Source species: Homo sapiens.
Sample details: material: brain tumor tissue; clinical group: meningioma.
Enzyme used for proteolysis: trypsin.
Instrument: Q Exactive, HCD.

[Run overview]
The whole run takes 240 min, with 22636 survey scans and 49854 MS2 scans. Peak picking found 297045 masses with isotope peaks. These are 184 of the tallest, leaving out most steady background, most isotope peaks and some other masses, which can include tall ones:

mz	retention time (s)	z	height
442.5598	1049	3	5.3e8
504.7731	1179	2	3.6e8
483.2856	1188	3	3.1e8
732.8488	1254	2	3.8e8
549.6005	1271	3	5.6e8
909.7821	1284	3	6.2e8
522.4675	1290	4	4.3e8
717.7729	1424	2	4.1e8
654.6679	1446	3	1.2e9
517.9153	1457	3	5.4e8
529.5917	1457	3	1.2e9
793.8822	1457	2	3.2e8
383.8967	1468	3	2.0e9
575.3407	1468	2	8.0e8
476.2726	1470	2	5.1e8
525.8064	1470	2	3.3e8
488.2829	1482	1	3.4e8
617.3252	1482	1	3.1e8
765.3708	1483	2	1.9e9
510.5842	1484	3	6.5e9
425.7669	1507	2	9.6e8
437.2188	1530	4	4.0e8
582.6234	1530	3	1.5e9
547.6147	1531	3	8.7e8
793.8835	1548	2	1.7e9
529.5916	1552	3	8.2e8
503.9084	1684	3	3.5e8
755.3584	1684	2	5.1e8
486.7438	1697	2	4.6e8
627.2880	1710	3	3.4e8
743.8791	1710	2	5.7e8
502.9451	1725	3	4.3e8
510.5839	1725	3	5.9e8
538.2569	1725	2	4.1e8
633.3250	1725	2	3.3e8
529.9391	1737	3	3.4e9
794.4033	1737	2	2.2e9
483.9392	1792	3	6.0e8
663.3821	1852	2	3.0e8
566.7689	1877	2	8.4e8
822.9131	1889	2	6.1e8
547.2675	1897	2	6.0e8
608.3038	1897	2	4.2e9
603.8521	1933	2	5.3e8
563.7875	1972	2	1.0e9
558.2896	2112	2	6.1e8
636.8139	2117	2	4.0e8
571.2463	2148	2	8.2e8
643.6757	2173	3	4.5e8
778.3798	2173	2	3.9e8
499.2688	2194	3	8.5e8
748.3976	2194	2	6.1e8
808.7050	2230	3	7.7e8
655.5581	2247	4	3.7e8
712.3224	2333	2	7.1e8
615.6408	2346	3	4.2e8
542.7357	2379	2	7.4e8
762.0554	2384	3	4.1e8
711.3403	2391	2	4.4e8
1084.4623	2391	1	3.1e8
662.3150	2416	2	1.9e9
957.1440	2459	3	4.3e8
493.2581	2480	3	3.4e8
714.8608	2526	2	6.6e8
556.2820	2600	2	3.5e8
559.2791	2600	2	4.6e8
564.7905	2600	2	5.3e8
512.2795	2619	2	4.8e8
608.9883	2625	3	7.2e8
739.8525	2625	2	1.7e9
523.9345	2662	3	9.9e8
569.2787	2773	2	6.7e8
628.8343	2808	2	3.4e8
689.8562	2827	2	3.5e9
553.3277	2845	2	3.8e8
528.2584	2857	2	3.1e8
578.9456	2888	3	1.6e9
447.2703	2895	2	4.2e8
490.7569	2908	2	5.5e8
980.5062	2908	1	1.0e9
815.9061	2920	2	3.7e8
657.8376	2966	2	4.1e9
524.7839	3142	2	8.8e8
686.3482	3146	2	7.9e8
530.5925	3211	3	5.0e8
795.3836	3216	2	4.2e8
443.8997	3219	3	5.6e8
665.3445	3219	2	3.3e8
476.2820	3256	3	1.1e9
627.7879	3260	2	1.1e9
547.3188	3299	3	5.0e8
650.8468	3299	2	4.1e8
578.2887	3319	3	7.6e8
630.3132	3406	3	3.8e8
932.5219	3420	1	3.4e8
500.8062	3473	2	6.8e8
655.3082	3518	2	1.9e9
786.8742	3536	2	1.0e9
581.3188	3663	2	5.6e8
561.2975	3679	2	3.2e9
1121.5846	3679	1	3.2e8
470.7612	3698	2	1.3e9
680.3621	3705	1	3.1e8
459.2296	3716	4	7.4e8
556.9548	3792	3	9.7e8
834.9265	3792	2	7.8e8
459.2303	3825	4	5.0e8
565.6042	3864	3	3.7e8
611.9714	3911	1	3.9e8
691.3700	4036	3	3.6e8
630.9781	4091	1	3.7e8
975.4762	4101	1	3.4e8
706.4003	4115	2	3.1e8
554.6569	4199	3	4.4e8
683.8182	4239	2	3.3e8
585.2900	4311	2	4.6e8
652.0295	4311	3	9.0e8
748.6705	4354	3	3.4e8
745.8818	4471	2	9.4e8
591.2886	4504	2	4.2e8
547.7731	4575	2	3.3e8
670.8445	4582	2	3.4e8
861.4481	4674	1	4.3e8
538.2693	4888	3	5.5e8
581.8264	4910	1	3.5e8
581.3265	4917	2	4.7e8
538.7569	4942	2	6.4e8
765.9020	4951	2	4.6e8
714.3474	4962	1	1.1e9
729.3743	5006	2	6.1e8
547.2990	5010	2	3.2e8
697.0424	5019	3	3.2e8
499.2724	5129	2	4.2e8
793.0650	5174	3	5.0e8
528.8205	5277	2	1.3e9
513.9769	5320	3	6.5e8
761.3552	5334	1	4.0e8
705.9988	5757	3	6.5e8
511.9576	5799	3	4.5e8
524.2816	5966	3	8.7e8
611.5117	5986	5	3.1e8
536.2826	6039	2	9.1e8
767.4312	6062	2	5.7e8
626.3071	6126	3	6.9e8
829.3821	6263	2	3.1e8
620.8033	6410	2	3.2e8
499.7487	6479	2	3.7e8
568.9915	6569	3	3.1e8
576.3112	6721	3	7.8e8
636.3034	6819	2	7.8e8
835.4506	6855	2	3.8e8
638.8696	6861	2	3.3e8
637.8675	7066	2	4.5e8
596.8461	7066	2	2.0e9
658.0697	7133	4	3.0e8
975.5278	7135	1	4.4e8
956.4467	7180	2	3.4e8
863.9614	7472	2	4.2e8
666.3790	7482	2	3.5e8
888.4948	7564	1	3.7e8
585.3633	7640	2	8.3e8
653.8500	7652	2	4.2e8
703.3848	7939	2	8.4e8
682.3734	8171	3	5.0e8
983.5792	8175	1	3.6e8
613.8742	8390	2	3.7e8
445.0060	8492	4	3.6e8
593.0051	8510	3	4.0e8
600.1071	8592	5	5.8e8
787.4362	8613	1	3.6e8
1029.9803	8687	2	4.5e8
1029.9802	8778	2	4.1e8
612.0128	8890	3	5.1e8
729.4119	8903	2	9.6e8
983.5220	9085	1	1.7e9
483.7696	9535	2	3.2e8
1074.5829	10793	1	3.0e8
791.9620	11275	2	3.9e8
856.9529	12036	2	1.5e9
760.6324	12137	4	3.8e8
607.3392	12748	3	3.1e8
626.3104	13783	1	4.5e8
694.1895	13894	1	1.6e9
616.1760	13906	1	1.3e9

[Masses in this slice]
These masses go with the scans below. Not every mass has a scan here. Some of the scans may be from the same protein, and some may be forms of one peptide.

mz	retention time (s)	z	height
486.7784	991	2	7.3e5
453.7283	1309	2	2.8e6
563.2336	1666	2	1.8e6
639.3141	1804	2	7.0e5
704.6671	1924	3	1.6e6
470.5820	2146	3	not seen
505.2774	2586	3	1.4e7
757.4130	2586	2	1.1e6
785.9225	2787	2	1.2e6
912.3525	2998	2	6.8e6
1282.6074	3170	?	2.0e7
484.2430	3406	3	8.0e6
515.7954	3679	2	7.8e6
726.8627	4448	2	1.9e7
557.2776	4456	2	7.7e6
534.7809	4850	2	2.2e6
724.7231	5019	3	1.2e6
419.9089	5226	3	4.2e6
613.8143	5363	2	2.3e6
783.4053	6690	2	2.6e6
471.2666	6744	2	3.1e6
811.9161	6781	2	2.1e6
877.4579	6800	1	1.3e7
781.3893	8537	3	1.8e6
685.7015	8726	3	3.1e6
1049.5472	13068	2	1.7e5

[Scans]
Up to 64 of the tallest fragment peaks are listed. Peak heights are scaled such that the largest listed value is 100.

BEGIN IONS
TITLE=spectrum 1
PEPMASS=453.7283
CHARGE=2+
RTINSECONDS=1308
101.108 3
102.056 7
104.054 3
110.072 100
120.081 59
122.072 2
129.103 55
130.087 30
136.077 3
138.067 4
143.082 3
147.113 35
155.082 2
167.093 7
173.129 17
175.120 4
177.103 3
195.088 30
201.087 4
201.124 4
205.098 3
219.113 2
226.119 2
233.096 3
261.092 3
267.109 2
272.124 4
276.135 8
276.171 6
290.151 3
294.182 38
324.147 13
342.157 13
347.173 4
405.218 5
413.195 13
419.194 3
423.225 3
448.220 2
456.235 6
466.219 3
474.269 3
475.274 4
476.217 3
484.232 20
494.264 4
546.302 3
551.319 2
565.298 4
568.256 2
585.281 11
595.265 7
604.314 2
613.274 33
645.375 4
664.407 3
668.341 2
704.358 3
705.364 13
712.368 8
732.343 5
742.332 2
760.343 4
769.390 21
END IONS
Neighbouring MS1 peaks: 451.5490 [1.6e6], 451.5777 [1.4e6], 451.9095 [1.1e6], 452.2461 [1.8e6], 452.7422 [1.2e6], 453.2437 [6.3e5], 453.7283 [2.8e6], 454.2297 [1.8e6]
Assigned peaks:
y1 +K: 147.113
y2 +F: 294.182
y3 +E: 423.225
y4 +A: 494.264
y5 +A: 565.298
y6 +F: 712.368
y7 +G: 769.390
b2 +HG: 195.088
b3 +F: 342.157
b4 +A: 413.195
b5 +A: 484.232
b6 +E: 613.274
b7 +F: 760.343
y1-H2O: 129.103
y1-NH3: 130.087
y2-H2O: 276.171
y3-H2O: 405.218
b3-H2O: 324.147
b5-H2O: 466.219
b6-H2O: 595.265
b7-H2O: 742.332
a2: 167.093
a5: 456.235
a6: 585.281
internal AA: 143.082
internal GF-CO: 177.103
internal AE: 201.087
internal GF: 205.098
internal FA: 219.113
internal AAE: 272.124
internal GFA: 276.135
internal FAA: 290.151
internal GFAA: 347.173
internal FAAE: 419.194
Imm-K: 101.108
Imm-E: 102.056
Imm-H: 110.072
Imm-F: 120.081
Best hit: HGFAAEFK (0.99)
Protein: Double-stranded RNA-specific adenosine deaminase (ADAR, P55265)

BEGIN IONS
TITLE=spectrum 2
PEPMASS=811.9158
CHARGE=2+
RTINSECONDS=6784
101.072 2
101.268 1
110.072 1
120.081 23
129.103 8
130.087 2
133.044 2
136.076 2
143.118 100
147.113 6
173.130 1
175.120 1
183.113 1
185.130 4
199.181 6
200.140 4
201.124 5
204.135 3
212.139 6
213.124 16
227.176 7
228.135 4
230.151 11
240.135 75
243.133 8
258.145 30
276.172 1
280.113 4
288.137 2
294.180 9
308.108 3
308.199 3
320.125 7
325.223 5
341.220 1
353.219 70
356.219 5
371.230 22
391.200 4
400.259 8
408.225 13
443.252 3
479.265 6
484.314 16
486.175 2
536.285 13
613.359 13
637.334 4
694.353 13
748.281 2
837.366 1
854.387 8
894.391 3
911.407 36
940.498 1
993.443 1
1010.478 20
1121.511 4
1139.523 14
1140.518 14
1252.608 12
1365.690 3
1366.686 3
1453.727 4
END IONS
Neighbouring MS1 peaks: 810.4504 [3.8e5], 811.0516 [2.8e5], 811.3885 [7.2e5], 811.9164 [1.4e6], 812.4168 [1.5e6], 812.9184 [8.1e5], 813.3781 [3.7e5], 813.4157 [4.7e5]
Assigned peaks:
y1 +K: 147.113
y2 +F: 294.180
y3 +N: 408.225
y4 +A: 479.265
y5 +G: 536.285
y6 +T: 637.334
y7 +G: 694.353
y8 +C(+57.02): 854.387
y9 +G: 911.407
y10 +V: 1010.478
y11 +E: 1139.523
y12 +L: 1252.608
y13 +L: 1365.690
b2 +(+57.02)-LS: 258.145
b3 +L: 371.230
b4 +L: 484.314
b5 +E: 613.359
y1-H2O: 129.103
y1-NH3: 130.087
y2-H2O: 276.172
y3-NH3: 391.200
y8-NH3: 837.366
y9-NH3: 894.391
y10-NH3: 993.443
y11-H2O: 1121.511
b2-H2O: 240.135
b3-H2O: 353.219
a1: 143.118
a2: 230.151
internal SL-CO: 173.130
internal SL-H2O: 183.113
internal LL-CO: 199.181
internal SL: 201.124
internal LL: 227.176
internal LE: 243.133
internal LLE: 356.219
internal SLLE: 443.252
Imm-F: 120.081
Imm-C(cam): 133.044
y11 M+1: 1140.518
y13 M+1: 1366.686
Best hit: (+57.02)-LSLLEVGC(+57.02)GTGANFK (0.70)
Protein: Thiol S-methyltransferase TMT1A (TMT1A, Q9H8H3), if the peptide is right

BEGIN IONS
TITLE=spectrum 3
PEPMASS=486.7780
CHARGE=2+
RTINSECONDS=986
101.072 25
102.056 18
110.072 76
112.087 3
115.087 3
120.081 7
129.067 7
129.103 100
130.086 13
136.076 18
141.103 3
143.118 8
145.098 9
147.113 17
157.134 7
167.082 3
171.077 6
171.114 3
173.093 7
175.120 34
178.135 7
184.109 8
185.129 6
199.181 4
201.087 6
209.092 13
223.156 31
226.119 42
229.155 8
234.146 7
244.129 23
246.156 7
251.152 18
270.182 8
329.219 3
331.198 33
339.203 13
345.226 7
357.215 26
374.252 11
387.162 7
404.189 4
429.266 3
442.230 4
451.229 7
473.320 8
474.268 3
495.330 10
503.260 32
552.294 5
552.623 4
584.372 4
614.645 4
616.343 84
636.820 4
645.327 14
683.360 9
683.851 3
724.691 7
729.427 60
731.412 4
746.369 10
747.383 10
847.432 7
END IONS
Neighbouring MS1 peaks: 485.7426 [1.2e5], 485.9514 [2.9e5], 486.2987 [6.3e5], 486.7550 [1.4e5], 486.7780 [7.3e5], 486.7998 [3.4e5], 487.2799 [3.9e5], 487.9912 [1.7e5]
Assigned peaks:
y1 +R: 175.120
y3 +ND: 404.189
y4 +V: 503.260
y5 +I: 616.343
y6 +I: 729.427
y7(2+) +K: 429.266
b2 +DK: 244.129
b3 +I: 357.215
y3-NH3: 387.162
b2-H2O: 226.119
b3-H2O: 339.203
a3: 329.219
internal IVND: 442.230
Imm-R-NH3: 112.087
Best hit: DKIIVNDR (0.90)

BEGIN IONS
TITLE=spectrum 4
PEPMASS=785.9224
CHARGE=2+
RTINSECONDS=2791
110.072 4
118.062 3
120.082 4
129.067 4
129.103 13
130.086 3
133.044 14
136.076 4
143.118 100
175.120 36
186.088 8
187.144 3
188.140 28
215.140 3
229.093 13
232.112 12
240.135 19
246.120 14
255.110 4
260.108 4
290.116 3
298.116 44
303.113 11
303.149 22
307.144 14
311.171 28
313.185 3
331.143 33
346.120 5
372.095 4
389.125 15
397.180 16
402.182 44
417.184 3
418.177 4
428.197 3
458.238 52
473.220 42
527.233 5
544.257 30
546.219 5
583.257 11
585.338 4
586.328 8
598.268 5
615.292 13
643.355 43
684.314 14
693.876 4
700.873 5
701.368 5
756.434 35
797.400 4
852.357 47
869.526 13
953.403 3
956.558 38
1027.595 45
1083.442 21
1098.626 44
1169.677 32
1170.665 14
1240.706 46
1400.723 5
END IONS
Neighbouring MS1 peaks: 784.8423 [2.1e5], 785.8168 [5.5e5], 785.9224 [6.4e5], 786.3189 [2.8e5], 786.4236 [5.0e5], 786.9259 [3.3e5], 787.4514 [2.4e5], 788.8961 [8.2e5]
Assigned peaks:
y1 +R: 175.120
y4 +PAD: 458.238
y5 +K: 586.328
y6 +G: 643.355
y7 +L: 756.434
y8 +I: 869.526
y9 +S: 956.558
y10 +A: 1027.595
y11 +A: 1098.626
y12 +A: 1169.677
y12(2+): 585.338
y13 +A: 1240.706
y14 +C(+57.02): 1400.723
y14(2+): 700.873
b2 +(+57.02)-LC(+57.02): 331.143
b3 +A: 402.182
b4 +A: 473.220
b5 +A: 544.257
b6 +A: 615.292
b7-H2O: 684.314
b8-H2O: 797.400
a1: 143.118
a2: 303.149
internal C(+57.02)AA: 303.113
Imm-C(cam): 133.044
y14(2+) M+1: 701.368
Best hit: (+57.02)-LC(+57.02)AAAASILGKPADR (0.85)
Protein: D-dopachrome decarboxylase (DDT, P30046) (or a close relative)

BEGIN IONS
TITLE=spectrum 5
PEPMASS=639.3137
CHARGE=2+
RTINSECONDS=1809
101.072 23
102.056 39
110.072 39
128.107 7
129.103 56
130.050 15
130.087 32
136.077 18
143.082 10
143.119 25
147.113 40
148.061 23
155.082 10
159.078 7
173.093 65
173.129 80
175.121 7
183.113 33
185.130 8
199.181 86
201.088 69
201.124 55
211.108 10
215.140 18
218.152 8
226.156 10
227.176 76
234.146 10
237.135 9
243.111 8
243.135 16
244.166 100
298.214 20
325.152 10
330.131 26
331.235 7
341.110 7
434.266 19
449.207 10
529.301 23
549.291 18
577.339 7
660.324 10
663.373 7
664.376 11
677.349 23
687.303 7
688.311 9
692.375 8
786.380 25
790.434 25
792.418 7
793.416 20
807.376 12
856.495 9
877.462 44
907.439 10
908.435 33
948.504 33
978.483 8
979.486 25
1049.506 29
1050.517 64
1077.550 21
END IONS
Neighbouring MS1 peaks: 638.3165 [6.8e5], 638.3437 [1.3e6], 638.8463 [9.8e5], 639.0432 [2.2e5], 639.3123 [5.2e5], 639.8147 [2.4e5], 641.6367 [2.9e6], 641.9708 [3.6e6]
Assigned peaks:
y1 +K: 147.113
y2 +S: 234.146
y4 +SL: 434.266
y5 +D: 549.291
y6 +Q: 677.349
y7 +L: 790.434
y8 +S: 877.462
y9 +A: 948.504
y10 +E: 1077.550
b2 +AE: 201.088
b3 +E: 330.131
y1-H2O: 129.103
y1-NH3: 130.087
y6-NH3: 660.324
a2: 173.093
Imm-Q: 101.072
Imm-E: 102.056
Best hit: AEEASLQDSLSK (0.99)
Protein: Rootletin (CROCC, Q5TZA2) (or a close relative)

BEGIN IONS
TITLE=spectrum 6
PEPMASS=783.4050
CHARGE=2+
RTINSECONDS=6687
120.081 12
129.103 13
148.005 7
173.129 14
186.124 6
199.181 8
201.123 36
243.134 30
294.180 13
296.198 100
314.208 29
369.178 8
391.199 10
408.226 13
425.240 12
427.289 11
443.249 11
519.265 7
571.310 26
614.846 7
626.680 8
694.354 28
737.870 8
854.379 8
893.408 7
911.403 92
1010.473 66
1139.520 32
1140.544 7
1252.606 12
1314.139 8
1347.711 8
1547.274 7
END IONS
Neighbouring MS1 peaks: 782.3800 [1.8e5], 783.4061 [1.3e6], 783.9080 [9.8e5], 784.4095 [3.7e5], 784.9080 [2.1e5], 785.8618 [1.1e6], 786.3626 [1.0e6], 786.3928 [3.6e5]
Assigned peaks:
y2 +FK: 294.180
y3 +N: 408.226
y7: 694.354
y8 +C(+57.02): 854.379
y9 +G: 911.403
y10 +V: 1010.473
y11 +E: 1139.520
y12 +L: 1252.606
b2 +LS: 201.123
b3 +L: 314.208
b4 +L: 427.289
y1-H2O: 129.103
y3-NH3: 391.199
y5-NH3: 519.265
y9-H2O: 893.408
b3-H2O: 296.198
a2: 173.129
internal LE: 243.134
internal SLLE: 443.249
Imm-F: 120.081
Best hit: LSLLEVGC(+57.02)GTGANFK (0.99)
Protein: Thiol S-methyltransferase TMT1A (TMT1A, Q9H8H3)

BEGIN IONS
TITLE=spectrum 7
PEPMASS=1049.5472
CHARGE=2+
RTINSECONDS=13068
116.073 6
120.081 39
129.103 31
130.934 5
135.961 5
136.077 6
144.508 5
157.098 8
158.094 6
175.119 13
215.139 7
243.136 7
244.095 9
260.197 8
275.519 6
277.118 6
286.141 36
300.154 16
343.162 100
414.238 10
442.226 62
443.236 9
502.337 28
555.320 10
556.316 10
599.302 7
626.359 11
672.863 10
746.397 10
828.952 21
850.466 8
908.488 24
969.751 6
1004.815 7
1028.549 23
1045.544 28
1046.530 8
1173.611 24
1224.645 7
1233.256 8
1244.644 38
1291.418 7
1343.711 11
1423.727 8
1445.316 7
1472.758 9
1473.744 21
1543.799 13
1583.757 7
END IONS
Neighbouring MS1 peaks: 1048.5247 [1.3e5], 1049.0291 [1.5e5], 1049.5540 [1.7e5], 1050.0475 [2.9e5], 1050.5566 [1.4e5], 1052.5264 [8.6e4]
Assigned peaks:
y1 +R: 175.119
y4 +TLI: 502.337
y7 +YQD: 908.488
y8 +H: 1045.544
y9 +Q: 1173.611
y10 +A: 1244.644
y11 +V: 1343.711
y12 +E: 1472.758
y13 +A: 1543.799
y14(2+) +L: 828.952
b1 +(+43.01)-L: 157.098
b2 +E: 286.141
b3 +G: 343.162
b4 +V: 442.226
b5 +L: 555.320
b6 +A: 626.359
y1-NH3: 158.094
a1: 129.103
a4: 414.238
internal TL: 215.139
internal QD: 244.095
internal AEV: 300.154
Imm-Y: 136.077
Best hit: (+43.01)-LEGVLAEVAQHYQDTLIR (0.90)
Protein: Ras GTPase-activating-like protein IQGAP1 (IQGAP1, P46940)

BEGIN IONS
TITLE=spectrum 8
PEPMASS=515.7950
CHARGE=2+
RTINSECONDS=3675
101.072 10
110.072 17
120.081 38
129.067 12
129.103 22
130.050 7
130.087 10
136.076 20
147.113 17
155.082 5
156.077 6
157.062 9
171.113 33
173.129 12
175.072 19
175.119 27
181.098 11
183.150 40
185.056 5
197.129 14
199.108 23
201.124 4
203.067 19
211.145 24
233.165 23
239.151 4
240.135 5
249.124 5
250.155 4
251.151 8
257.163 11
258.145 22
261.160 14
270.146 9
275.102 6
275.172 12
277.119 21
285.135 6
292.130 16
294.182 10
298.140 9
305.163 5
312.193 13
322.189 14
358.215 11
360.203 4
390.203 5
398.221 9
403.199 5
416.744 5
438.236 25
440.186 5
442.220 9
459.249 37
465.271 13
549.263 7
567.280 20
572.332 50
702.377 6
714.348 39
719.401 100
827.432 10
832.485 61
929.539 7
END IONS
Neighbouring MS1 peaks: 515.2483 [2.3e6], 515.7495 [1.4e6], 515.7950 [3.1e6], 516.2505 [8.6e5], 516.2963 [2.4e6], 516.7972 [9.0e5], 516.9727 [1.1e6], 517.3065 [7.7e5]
Assigned peaks:
y1 +R: 175.119
y2 +F: 322.189
y3 +H: 459.249
y4 +I: 572.332
y5 +F: 719.401
y5(2+): 360.203
y6 +L: 832.485
y6(2+): 416.744
y7 +P: 929.539
y7(2+): 465.271
b2 +TP: 199.108
b3 +L: 312.193
y2-NH3: 305.163
y3-NH3: 442.220
y5-NH3: 702.377
b2-H2O: 181.098
b3-H2O: 294.182
a2: 171.113
internal PL-CO: 183.150
internal PL: 211.145
internal LF-CO: 233.165
internal IH: 251.151
internal LF: 261.160
internal HF: 285.135
internal PLF: 358.215
internal FIH: 398.221
Imm-H: 110.072
Imm-F: 120.081
Best hit: TPLFIHFR (0.99)
Protein: Aminopeptidase N (ANPEP, P15144)

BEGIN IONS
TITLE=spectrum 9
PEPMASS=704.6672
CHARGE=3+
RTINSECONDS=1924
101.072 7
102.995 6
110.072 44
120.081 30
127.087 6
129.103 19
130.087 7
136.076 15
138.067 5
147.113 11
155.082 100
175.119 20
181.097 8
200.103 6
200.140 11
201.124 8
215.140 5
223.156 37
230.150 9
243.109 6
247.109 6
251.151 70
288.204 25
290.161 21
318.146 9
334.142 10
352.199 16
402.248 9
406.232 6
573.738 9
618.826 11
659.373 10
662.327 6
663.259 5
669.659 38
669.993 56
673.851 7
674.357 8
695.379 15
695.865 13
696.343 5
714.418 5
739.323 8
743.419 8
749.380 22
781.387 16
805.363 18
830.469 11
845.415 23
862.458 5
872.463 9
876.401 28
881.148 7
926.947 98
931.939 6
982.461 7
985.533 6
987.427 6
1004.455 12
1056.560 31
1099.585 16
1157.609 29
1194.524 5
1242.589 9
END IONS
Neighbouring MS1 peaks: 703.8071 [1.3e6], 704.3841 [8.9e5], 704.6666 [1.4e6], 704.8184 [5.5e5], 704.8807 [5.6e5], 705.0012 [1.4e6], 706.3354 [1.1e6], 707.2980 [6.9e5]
Assigned peaks:
y1 +R: 175.119
y2 +L: 288.204
y5 +ELE: 659.373
y10: 1242.589
y12(2+) +YR: 781.387
y13(2+) +Q: 845.415
y14(2+) +Y: 926.947
a1: 101.072
Imm-Y: 136.076
Best hit: (+57.02)-AMYQYRPQNEDELELR (0.35)
Protein: Vinexin (SORBS3, O60504), if the peptide is right

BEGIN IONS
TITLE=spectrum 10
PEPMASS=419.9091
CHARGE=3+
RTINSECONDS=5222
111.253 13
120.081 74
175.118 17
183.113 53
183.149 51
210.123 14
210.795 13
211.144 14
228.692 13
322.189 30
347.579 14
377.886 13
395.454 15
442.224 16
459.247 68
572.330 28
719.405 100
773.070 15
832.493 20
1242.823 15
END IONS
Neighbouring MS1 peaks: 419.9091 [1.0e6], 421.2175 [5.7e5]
Relative to scan 8, this peptide measures about 227.13 Da heavier. Shared peaks include that scan's y1, y2, y3, y4, y5 and y6.
Assigned peaks:
y1 +R: 175.118
y2 +F: 322.189
y3 +H: 459.247
y4 +I: 572.330
y5 +F: 719.405
y6 +L: 832.493
y3-NH3: 442.224
b2-H2O: 210.123
internal PL-CO: 183.149
internal PL: 211.144
Imm-F: 120.081
Best hit: QVTPLFIHFR (0.99)
Protein: Aminopeptidase N (ANPEP, P15144)

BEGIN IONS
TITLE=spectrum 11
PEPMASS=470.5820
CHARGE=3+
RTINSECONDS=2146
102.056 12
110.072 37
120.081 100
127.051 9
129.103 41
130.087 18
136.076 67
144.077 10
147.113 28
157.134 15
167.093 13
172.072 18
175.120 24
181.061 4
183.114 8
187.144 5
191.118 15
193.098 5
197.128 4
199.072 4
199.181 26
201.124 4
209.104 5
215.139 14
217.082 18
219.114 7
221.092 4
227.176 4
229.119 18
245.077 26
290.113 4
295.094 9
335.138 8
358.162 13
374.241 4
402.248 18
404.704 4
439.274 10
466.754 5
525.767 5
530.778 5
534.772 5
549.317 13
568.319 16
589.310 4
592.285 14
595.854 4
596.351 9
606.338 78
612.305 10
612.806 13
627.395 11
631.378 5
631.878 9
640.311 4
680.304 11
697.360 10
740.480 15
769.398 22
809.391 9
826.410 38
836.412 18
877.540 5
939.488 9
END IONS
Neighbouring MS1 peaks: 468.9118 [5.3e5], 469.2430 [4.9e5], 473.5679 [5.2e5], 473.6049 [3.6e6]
Assigned peaks:
y1 +K: 147.113
y3 +NI: 374.241
y4 +H(+57.02): 568.319
y5 +E: 697.360
y6 +E: 826.410
y7 +I: 939.488
y8(2+) +E: 534.772
y9(2+) +D: 592.285
b2 +IL: 227.176
y1-H2O: 129.103
y1-NH3: 130.087
y6-NH3: 809.391
y6-H2O(2+): 404.704
y8-H2O(2+): 525.767
y10-NH3(2+): 640.311
a2: 199.181
internal LDE: 358.162
Imm-E: 102.056
Imm-H: 110.072
Best hit: ILDEIEEH(+57.02)NIK (0.90)
Protein: Septin-2 (SEPTIN2, Q15019)

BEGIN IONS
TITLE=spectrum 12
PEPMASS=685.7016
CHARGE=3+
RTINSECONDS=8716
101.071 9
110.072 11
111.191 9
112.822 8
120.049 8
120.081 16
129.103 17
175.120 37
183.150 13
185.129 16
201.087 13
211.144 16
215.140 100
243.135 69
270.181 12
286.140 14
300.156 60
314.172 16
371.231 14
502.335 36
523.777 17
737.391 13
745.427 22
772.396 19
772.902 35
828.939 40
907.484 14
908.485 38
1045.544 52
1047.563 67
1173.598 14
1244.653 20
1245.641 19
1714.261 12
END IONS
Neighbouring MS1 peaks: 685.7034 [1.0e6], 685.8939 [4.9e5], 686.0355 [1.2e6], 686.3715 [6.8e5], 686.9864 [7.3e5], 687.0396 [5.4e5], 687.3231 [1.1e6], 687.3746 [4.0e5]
Against scan 7, the neutral mass is about 43.00 Da lighter. Shared peaks include that scan's y1, y4, y7, y8, y9, y10 and y14(2+). Shifted by that mass: that scan's b3 to 300.156.
Assigned peaks:
y1 +R: 175.120
y4 +TLI: 502.335
y6 +QD: 745.427
y7 +Y: 908.485
y8 +H: 1045.544
y9 +Q: 1173.598
y10 +A: 1244.653
y13(2+) +AEV: 772.396
y14(2+) +L: 828.939
b2 +LE: 243.135
b3 +G: 300.156
a2: 215.140
internal LA: 185.129
internal AE: 201.087
internal GVL: 270.181
internal EGV: 286.140
internal LAE: 314.172
Imm-Q: 101.071
Imm-H: 110.072
y13(2+) M+1: 772.902
Best hit: LEGVLAEVAQHYQDTLIR (0.99)
Protein: Ras GTPase-activating-like protein IQGAP1 (IQGAP1, P46940)

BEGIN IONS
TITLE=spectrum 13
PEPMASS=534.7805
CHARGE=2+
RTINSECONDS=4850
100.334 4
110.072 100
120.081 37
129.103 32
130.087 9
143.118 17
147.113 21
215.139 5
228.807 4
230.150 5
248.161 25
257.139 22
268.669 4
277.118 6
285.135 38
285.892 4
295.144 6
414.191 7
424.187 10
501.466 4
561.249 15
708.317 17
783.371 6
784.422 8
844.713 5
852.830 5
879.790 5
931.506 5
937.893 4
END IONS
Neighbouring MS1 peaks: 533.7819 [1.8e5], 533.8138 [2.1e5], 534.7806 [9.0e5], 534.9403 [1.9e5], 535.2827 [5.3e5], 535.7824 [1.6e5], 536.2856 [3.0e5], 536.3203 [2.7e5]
Assigned peaks:
y1 +K: 147.113
y2 +T: 248.161
y6: 784.422
y7 +F: 931.506
b2 +HF: 285.135
b4 +FE: 561.249
b5 +F: 708.317
y1-H2O: 129.103
y1-NH3: 130.087
y2-H2O: 230.150
b3-H2O: 414.191
a2: 257.139
internal LT: 215.139
internal FE: 277.118
internal FF: 295.144
internal FFE: 424.187
Imm-H: 110.072
Imm-F: 120.081
Best hit: HFFEFLTK (0.99)
Protein: D-dopachrome decarboxylase (DDT, P30046) (or a close relative)

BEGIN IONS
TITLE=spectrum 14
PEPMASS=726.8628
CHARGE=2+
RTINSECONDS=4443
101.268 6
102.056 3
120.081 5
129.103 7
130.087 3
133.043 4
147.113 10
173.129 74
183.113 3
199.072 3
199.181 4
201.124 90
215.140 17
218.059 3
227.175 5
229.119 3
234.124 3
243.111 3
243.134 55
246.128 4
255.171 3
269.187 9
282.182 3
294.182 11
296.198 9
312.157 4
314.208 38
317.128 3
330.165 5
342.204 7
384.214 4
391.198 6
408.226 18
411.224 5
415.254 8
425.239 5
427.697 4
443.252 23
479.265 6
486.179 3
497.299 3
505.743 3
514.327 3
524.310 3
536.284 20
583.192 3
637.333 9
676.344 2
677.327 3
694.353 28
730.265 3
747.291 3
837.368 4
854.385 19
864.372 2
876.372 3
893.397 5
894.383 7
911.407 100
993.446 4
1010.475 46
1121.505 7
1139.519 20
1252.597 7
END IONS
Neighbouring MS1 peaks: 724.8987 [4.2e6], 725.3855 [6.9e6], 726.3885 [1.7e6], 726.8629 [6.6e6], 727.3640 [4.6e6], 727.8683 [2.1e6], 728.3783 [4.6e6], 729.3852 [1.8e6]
Compared with scan 6, this peptide measures about 113.08 Da lighter. Shared peaks include scan 6's y2, y3, y7, y8, y9, y10, y11 and y12. Shifted by that mass: that scan's b3 to 201.124 (b2 here), b4 to 314.208 (b3 here).
Assigned peaks:
y1 +K: 147.113
y2 +F: 294.182
y3 +N: 408.226
y4 +A: 479.265
y5 +G: 536.284
y6 +T: 637.333
y7 +G: 694.353
y8 +C(+57.02): 854.385
y8(2+): 427.697
y9 +G: 911.407
y10 +V: 1010.475
y10(2+): 505.743
y11 +E: 1139.519
y12 +L: 1252.597
b2 +SL: 201.124
b3 +L: 314.208
b4 +E: 443.252
y1-H2O: 129.103
y1-NH3: 130.087
y3-NH3: 391.198
y7-H2O: 676.344
y7-NH3: 677.327
y9-H2O: 893.397
y9-NH3: 894.383
y10-NH3: 993.446
y11-H2O: 1121.505
b2-H2O: 183.113
b3-H2O: 296.198
b4-H2O: 425.239
b5-H2O: 524.310
a2: 173.129
a4: 415.254
internal LL-CO: 199.181
internal LE-CO: 215.140
internal GC(+57.02): 218.059
internal LL: 227.175
internal EV: 229.119
internal GAN: 243.111
internal LE: 243.134
internal VGC(+57.02): 317.128
internal LEV: 342.204
Imm-E: 102.056
Imm-F: 120.081
Imm-C(cam): 133.043
Best hit: SLLEVGC(+57.02)GTGANFK (0.99)
Protein: Thiol S-methyltransferase TMT1A (TMT1A, Q9H8H3)

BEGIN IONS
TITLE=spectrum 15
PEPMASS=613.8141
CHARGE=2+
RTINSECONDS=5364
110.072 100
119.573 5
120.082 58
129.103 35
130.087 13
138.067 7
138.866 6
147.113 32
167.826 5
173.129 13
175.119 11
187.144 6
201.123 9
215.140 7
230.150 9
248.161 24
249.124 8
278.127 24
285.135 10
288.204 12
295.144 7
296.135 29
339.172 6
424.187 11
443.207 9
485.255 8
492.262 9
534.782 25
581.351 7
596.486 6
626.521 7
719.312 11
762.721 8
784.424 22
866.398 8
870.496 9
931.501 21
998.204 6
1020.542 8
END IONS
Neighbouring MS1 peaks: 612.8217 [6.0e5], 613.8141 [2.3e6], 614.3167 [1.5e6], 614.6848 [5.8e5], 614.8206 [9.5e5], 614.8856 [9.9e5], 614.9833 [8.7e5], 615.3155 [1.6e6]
Relative to scan 13, the neutral mass is about 158.07 Da heavier. Recurring here: that scan's y1, y2, y6 and y7. Shifted by that mass: scan 13's b2 to 443.207 (b4 here), b4 to 719.312 (b6 here), b5 to 866.398 (b7 here).
Assigned peaks:
y1 +K: 147.113
y2 +T: 248.161
y6: 784.424
y7 +F: 931.501
y8(2+) +H: 534.782
b3 +SAH: 296.135
b4 +F: 443.207
b6 +FE: 719.312
b7 +F: 866.398
y1-H2O: 129.103
y1-NH3: 130.087
y2-H2O: 230.150
b3-H2O: 278.127
internal LT-CO: 187.144
internal LT: 215.140
internal HF: 285.135
internal FF: 295.144
internal FFE: 424.187
Imm-H: 110.072
Imm-F: 120.082
Best hit: SAHFFEFLTK (0.99)
Protein: D-dopachrome decarboxylase (DDT, P30046) (or a close relative)

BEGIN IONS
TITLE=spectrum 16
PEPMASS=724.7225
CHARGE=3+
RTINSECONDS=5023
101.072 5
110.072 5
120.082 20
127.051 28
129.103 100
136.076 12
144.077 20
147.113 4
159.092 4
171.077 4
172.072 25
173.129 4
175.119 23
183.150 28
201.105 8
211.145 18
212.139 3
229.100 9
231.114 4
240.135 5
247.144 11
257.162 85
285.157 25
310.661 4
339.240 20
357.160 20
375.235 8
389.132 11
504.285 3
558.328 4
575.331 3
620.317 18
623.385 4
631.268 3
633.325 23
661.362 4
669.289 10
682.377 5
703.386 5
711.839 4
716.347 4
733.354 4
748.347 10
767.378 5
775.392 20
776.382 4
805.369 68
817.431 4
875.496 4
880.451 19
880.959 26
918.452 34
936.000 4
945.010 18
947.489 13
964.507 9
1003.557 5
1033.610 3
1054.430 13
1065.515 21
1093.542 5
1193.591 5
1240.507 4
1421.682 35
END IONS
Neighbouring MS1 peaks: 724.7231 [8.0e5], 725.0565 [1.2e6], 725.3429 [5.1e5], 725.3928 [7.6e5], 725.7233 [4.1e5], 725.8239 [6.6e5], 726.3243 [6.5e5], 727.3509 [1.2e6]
Assigned peaks:
y1 +R: 175.119
y3 +TV: 375.235
y4 +E: 504.285
y5 +E: 633.325
y6 +D: 748.347
y7 +G: 805.369
y8 +L: 918.452
y9 +F: 1065.515
y10 +Q: 1193.591
y12 +PM: 1421.682
y13(2+) +K: 775.392
y15(2+) +PI: 880.451
b1 +(+57.02)-N: 172.072
b2 +L: 285.157
b5 +KPI: 623.385
y16-NH3(2+): 936.000
b4-NH3(2+): 247.144
a1: 144.077
a2: 257.162
internal PI-CO: 183.150
internal PM-CO: 201.105
internal PI: 211.145
internal PM: 229.100
internal LKP: 339.240
internal PMQ: 357.160
Imm-Q: 101.072
Imm-F: 120.082
y15(2+) M+1: 880.959
Best hit: (+57.02)-NLKPIKPMQFLGDEETVR (0.90)
Protein: Phosphoglycerate mutase 1 (PGAM1, P18669)

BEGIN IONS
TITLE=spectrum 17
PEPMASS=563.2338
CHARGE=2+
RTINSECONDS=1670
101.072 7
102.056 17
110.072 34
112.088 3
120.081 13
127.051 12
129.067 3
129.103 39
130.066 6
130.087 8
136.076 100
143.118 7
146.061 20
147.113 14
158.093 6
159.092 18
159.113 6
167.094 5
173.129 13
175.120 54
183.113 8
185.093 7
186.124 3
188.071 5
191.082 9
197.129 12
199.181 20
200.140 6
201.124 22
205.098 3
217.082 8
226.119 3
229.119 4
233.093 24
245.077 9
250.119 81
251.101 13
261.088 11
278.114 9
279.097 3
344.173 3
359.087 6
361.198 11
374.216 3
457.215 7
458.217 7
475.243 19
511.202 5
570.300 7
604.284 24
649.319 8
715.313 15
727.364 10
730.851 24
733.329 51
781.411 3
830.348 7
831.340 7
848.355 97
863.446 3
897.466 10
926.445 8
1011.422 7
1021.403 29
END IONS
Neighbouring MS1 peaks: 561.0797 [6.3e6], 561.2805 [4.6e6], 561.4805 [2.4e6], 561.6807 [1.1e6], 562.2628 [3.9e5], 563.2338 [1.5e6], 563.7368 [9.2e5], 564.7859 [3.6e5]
Assigned peaks:
y1 +R: 175.120
y2 +W: 361.198
y3 +N: 475.243
y4 +E: 604.284
y5 +E: 733.329
y6 +D: 848.355
y7 +Y: 1011.422
b2 +NY: 278.114
y1-NH3: 158.093
y2-NH3: 344.173
y3-NH3: 458.217
y5-H2O: 715.313
y6-H2O: 830.348
b2-NH3: 261.088
a2: 250.119
internal DE-CO: 217.082
internal DE: 245.077
internal YD-CO: 251.101
internal YD: 279.097
Imm-E: 102.056
Imm-R-NH3: 112.088
Imm-Y: 136.076
Imm-W: 159.092
Best hit: NYDEENWR (0.99)
Protein: Aminopeptidase N (ANPEP, P15144)

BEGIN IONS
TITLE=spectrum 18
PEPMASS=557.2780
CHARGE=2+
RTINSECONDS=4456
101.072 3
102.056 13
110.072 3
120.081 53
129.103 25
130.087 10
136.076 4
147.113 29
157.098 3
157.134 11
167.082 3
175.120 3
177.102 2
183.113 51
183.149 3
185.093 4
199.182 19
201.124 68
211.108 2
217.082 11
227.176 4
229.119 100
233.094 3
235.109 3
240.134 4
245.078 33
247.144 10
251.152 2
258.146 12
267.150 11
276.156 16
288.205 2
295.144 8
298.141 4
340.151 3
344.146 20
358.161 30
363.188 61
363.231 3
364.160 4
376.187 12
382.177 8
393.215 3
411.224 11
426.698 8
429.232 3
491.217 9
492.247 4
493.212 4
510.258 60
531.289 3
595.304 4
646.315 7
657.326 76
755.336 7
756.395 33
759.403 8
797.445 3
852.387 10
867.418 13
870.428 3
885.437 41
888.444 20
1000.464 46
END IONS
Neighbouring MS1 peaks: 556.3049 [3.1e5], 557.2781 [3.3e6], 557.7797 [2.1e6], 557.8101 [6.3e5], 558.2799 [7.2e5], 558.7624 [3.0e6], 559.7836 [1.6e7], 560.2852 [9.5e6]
Assigned peaks:
y1 +K: 147.113
y2 +E: 276.156
y3 +S: 363.188
y4 +F: 510.258
y5 +F: 657.326
y6 +V: 756.395
y7 +E: 885.437
y8 +D: 1000.464
b2 +LD: 229.119
b3 +E: 358.161
y1-H2O: 129.103
y1-NH3: 130.087
y2-H2O: 258.146
y4-H2O: 492.247
b2-H2O: 211.108
b3-H2O: 340.151
a2: 201.124
internal SE: 217.082
internal FS: 235.109
internal DE: 245.078
internal VF: 247.144
internal FF-CO: 267.150
internal FF: 295.144
internal DEV: 344.146
internal EVF: 376.187
internal FFS: 382.177
internal DEVF: 491.217
Imm-E: 102.056
Imm-F: 120.081
Best hit: LDEVFFSEK (0.99)
Protein: Proteasome subunit alpha type-4 (PSMA4, P25789)

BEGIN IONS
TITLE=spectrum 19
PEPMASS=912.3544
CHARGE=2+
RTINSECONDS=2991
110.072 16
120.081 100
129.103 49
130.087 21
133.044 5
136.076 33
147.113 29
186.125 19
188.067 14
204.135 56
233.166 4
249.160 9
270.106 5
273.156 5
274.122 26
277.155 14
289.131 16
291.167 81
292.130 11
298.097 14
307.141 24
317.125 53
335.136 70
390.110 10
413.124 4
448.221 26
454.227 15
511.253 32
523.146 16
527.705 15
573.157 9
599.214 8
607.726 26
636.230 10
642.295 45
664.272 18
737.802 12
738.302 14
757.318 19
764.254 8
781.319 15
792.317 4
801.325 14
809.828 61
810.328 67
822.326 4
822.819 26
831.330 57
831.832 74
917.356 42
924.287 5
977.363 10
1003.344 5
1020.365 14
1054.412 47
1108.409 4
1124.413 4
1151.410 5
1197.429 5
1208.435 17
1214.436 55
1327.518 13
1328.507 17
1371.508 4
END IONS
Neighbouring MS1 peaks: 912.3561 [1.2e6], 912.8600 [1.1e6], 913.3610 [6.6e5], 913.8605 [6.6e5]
Assigned peaks:
y1 +K: 147.113
y2 +G: 204.135
b2 +HC(+57.02): 298.097
b9: 1214.436
b9(2+): 607.726
y1-H2O: 129.103
y1-NH3: 130.087
y2-H2O: 186.125
a2: 270.106
Imm-H: 110.072
Imm-C(cam): 133.044
Imm-Y: 136.076
Best hit: HC(+57.02)EDYVC(+57.02)SYNYEGK (0.90)
Protein: Desmocollin-1 (DSC1, Q08554), a common contaminant

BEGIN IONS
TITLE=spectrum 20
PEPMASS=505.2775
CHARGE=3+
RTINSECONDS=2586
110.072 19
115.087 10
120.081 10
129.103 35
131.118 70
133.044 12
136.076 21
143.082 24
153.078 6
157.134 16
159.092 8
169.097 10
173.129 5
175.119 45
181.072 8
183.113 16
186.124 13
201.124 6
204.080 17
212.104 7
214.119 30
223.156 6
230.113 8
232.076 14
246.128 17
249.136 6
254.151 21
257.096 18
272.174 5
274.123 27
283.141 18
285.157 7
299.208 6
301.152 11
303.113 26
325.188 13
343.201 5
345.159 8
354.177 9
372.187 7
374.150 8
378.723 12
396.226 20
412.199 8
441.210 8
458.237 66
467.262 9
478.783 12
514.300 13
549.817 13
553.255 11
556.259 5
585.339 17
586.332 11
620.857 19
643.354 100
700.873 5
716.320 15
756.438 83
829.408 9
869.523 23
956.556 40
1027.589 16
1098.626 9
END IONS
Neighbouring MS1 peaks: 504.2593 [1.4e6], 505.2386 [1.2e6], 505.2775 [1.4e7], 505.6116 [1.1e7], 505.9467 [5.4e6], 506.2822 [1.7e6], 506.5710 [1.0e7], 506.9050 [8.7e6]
Relative to scan 4, the neutral mass is about 57.02 Da lighter. The peaks in common include scan 4's y6, y7, y8, y9, y10, y11, y12(2+) and y14(2+). Shifted by that mass: that scan's b2 to 274.123, b3 to 345.159.
Assigned peaks:
y1 +R: 175.119
y4 +PAD: 458.237
y5 +K: 586.332
y6 +G: 643.354
y7 +L: 756.438
y7(2+): 378.723
y8 +I: 869.523
y9 +S: 956.556
y9(2+): 478.783
y10 +A: 1027.589
y10(2+): 514.300
y11 +A: 1098.626
y11(2+): 549.817
y12(2+) +A: 585.339
y13(2+) +A: 620.857
y14(2+) +C(+57.02): 700.873
b2 +LC(+57.02): 274.123
b3 +A: 345.159
y4-NH3: 441.210
y5-NH3(2+): 285.157
a2: 246.128
internal AA-CO: 115.087
internal AA: 143.082
internal PA: 169.097
internal SI-CO: 173.129
internal SI-H2O: 183.113
internal GK: 186.124
internal SI: 201.124
internal C(+57.02)A-CO: 204.080
internal AAS-H2O: 212.104
internal AAA: 214.119
internal AAS: 230.113
internal C(+57.02)A: 232.076
internal LGK: 299.208
internal AAAS: 301.152
internal C(+57.02)AA: 303.113
internal AASI: 343.201
internal C(+57.02)AAA: 374.150
Imm-C(cam): 133.044
Best hit: LC(+57.02)AAAASILGKPADR (0.99)
Protein: D-dopachrome decarboxylase (DDT, P30046) (or a close relative)

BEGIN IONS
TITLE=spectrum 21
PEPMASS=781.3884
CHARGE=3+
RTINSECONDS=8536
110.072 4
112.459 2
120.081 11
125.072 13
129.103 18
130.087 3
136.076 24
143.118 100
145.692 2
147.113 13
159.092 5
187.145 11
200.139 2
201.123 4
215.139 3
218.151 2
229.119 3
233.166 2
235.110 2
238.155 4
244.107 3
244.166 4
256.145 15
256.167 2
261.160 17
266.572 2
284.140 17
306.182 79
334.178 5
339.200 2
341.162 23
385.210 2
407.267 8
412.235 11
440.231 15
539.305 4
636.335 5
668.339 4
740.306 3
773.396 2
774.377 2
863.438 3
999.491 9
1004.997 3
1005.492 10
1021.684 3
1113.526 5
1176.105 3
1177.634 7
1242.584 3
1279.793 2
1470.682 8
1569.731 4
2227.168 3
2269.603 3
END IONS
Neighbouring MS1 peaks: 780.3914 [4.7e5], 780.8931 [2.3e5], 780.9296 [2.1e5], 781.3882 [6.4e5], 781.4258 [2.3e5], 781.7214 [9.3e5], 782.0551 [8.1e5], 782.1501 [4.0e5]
Assigned peaks:
y1 +K: 147.113
y3 +FL: 407.267
y5 +ND: 636.335
y8 +PEH: 999.491
y9 +N: 1113.526
y10 +E: 1242.584
y12 +EV: 1470.682
y15(2+) +GVV: 863.438
y17(2+) +PW: 1004.997
b2 +(+57.02)-LY: 334.178
b6: 773.396
b13: 1569.731
y1-H2O: 129.103
y1-NH3: 130.087
a1: 143.118
a2: 306.182
internal VE-CO: 201.123
internal VE: 229.119
internal FL-CO: 233.166
internal WG: 244.107
internal PW-CO: 256.145
internal GVV: 256.167
internal FL: 261.160
internal PW: 284.140
internal PWG: 341.162
internal GVVE: 385.210
internal PWGV: 440.231
internal PWGVVE: 668.339
internal PEHNDF: 740.306
Imm-H: 110.072
Imm-F: 120.081
Imm-Y: 136.076
Imm-W: 159.092
Best hit: (+57.02)-LYPWGVVEVENPEHNDFLK (0.70)
Protein: Septin-2 (SEPTIN2, Q15019), if the peptide is right

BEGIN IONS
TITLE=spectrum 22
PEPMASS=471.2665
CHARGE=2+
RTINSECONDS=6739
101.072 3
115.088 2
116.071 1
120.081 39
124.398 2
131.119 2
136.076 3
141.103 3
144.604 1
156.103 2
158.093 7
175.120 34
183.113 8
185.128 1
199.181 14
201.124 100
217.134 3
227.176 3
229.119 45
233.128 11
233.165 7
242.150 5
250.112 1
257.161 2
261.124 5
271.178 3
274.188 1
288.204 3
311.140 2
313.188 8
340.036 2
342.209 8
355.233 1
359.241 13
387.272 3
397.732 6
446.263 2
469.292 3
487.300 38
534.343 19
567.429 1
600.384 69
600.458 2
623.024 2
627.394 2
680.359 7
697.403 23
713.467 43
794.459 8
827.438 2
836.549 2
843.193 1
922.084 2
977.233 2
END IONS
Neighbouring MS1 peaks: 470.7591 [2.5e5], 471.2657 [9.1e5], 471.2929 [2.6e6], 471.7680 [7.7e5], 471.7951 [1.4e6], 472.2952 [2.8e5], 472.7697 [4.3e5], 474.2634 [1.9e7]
Assigned peaks:
y1 +R: 175.120
y2 +V: 274.188
y3 +L: 387.272
y4 +F: 534.343
y5 +Y: 697.403
y6 +P: 794.459
y6(2+): 397.732
y1-NH3: 158.093
y2-NH3: 257.161
a2: 217.134
Imm-F: 120.081
Imm-Y: 136.076
Best hit: FPYFLVR (0.99)
Protein: Thiol S-methyltransferase TMT1A (TMT1A, Q9H8H3)

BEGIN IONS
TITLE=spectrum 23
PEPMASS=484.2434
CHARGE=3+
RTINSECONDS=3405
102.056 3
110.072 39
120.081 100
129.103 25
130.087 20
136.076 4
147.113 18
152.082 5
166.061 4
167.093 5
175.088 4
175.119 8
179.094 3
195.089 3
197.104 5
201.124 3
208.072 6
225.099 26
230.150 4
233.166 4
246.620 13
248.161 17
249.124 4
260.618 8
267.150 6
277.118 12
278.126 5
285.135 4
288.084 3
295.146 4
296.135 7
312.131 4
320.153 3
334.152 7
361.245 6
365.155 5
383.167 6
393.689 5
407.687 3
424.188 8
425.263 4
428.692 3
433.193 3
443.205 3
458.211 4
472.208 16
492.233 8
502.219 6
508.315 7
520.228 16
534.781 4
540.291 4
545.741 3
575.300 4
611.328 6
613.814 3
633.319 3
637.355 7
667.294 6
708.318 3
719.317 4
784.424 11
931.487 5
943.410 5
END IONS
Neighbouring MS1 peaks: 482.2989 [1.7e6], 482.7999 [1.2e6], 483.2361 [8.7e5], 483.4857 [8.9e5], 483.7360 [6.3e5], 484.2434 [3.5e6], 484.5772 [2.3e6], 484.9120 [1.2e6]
Against scan 15, this peptide measures about 224.09 Da heavier. Recurring here: scan 15's y1, y2, y6, y7 and y8(2+). Shifted by that mass: that scan's b3 to 520.228 (b5 here), b4 to 667.294 (b6 here), b6 to 943.410 (b8 here).
Assigned peaks:
y1 +K: 147.113
y2 +T: 248.161
y3 +L: 361.245
y4 +F: 508.315
y5 +E: 637.355
y6 +F: 784.424
y7 +F: 931.487
y8(2+) +H: 534.781
y10(2+) +SA: 613.814
b2 +SH: 225.099
b3 +S: 312.131
b4 +A: 383.167
b5 +H: 520.228
b5(2+): 260.618
b6 +F: 667.294
b6(2+): 334.152
b7(2+) +F: 407.687
b8 +E: 943.410
b8(2+): 472.208
b9(2+) +F: 545.741
y1-H2O: 129.103
y1-NH3: 130.087
y2-H2O: 230.150
b4-H2O: 365.155
b5-H2O: 502.219
a2: 197.104
a5: 492.233
internal FE-CO: 249.124
internal FF-CO: 267.150
internal FE: 277.118
internal HSA-H2O: 278.126
internal HF: 285.135
internal FF: 295.146
internal HSA: 296.135
internal FFE: 424.188
internal HSAH: 433.193
internal SAHF: 443.205
Imm-E: 102.056
Imm-H: 110.072
Imm-F: 120.081
Best hit: SHSAHFFEFLTK (0.99)
Protein: D-dopachrome decarboxylase (DDT, P30046) (or a close relative)

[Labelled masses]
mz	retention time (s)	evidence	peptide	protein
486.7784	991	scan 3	DKIIVNDR	-
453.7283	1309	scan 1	HGFAAEFK	ADAR
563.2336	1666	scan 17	NYDEENWR	ANPEP
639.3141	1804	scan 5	AEEASLQDSLSK	CROCC (or a close relative)
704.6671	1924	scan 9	(+57.02)-AMYQYRPQNEDELELR (only a guess)	SORBS3, if the peptide is right
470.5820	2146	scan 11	ILDEIEEH(+57.02)NIK	SEPTIN2
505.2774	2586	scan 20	LC(+57.02)AAAASILGKPADR	DDT (or a close relative)
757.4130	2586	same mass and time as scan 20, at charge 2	LC(+57.02)AAAASILGKPADR	DDT (or a close relative)
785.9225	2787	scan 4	(+57.02)-LC(+57.02)AAAASILGKPADR	DDT (or a close relative)
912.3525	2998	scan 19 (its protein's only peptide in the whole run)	HC(+57.02)EDYVC(+57.02)SYNYEGK	DSC1, a contaminant (rests on one peptide)
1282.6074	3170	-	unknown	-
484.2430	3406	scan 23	SHSAHFFEFLTK	DDT (or a close relative)
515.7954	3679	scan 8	TPLFIHFR	ANPEP
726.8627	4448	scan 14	SLLEVGC(+57.02)GTGANFK	TMT1A
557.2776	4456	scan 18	LDEVFFSEK	PSMA4
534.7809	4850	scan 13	HFFEFLTK	DDT (or a close relative)
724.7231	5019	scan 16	(+57.02)-NLKPIKPMQFLGDEETVR	PGAM1
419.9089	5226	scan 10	QVTPLFIHFR	ANPEP
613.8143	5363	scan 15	SAHFFEFLTK	DDT (or a close relative)
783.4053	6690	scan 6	LSLLEVGC(+57.02)GTGANFK	TMT1A
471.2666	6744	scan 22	FPYFLVR	TMT1A
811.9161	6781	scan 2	(+57.02)-LSLLEVGC(+57.02)GTGANFK (uncertain)	TMT1A, if the peptide is right
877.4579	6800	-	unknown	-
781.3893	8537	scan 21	(+57.02)-LYPWGVVEVENPEHNDFLK (uncertain)	SEPTIN2, if the peptide is right
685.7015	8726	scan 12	LEGVLAEVAQHYQDTLIR	IQGAP1
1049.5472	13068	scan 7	(+43.01)-LEGVLAEVAQHYQDTLIR	IQGAP1

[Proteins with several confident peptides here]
- Scans 4, 13, 15, 20 and 23: 4 peptides of D-dopachrome decarboxylase (DDT, P30046). These scans cover residues 23-37 and 76-87 of its 118 residues. Each could also come from a close relative.
- Scans 6, 14 and 22: 3 peptides of Thiol S-methyltransferase TMT1A (TMT1A, Q9H8H3). These scans cover residues 36-42 and 72-86 of its 244 residues. Scan 2 may belong here too.
- Scans 8, 10 and 17: 3 peptides of Aminopeptidase N (ANPEP, P15144). These scans cover residues 633-640 and 725-734 of its 967 residues.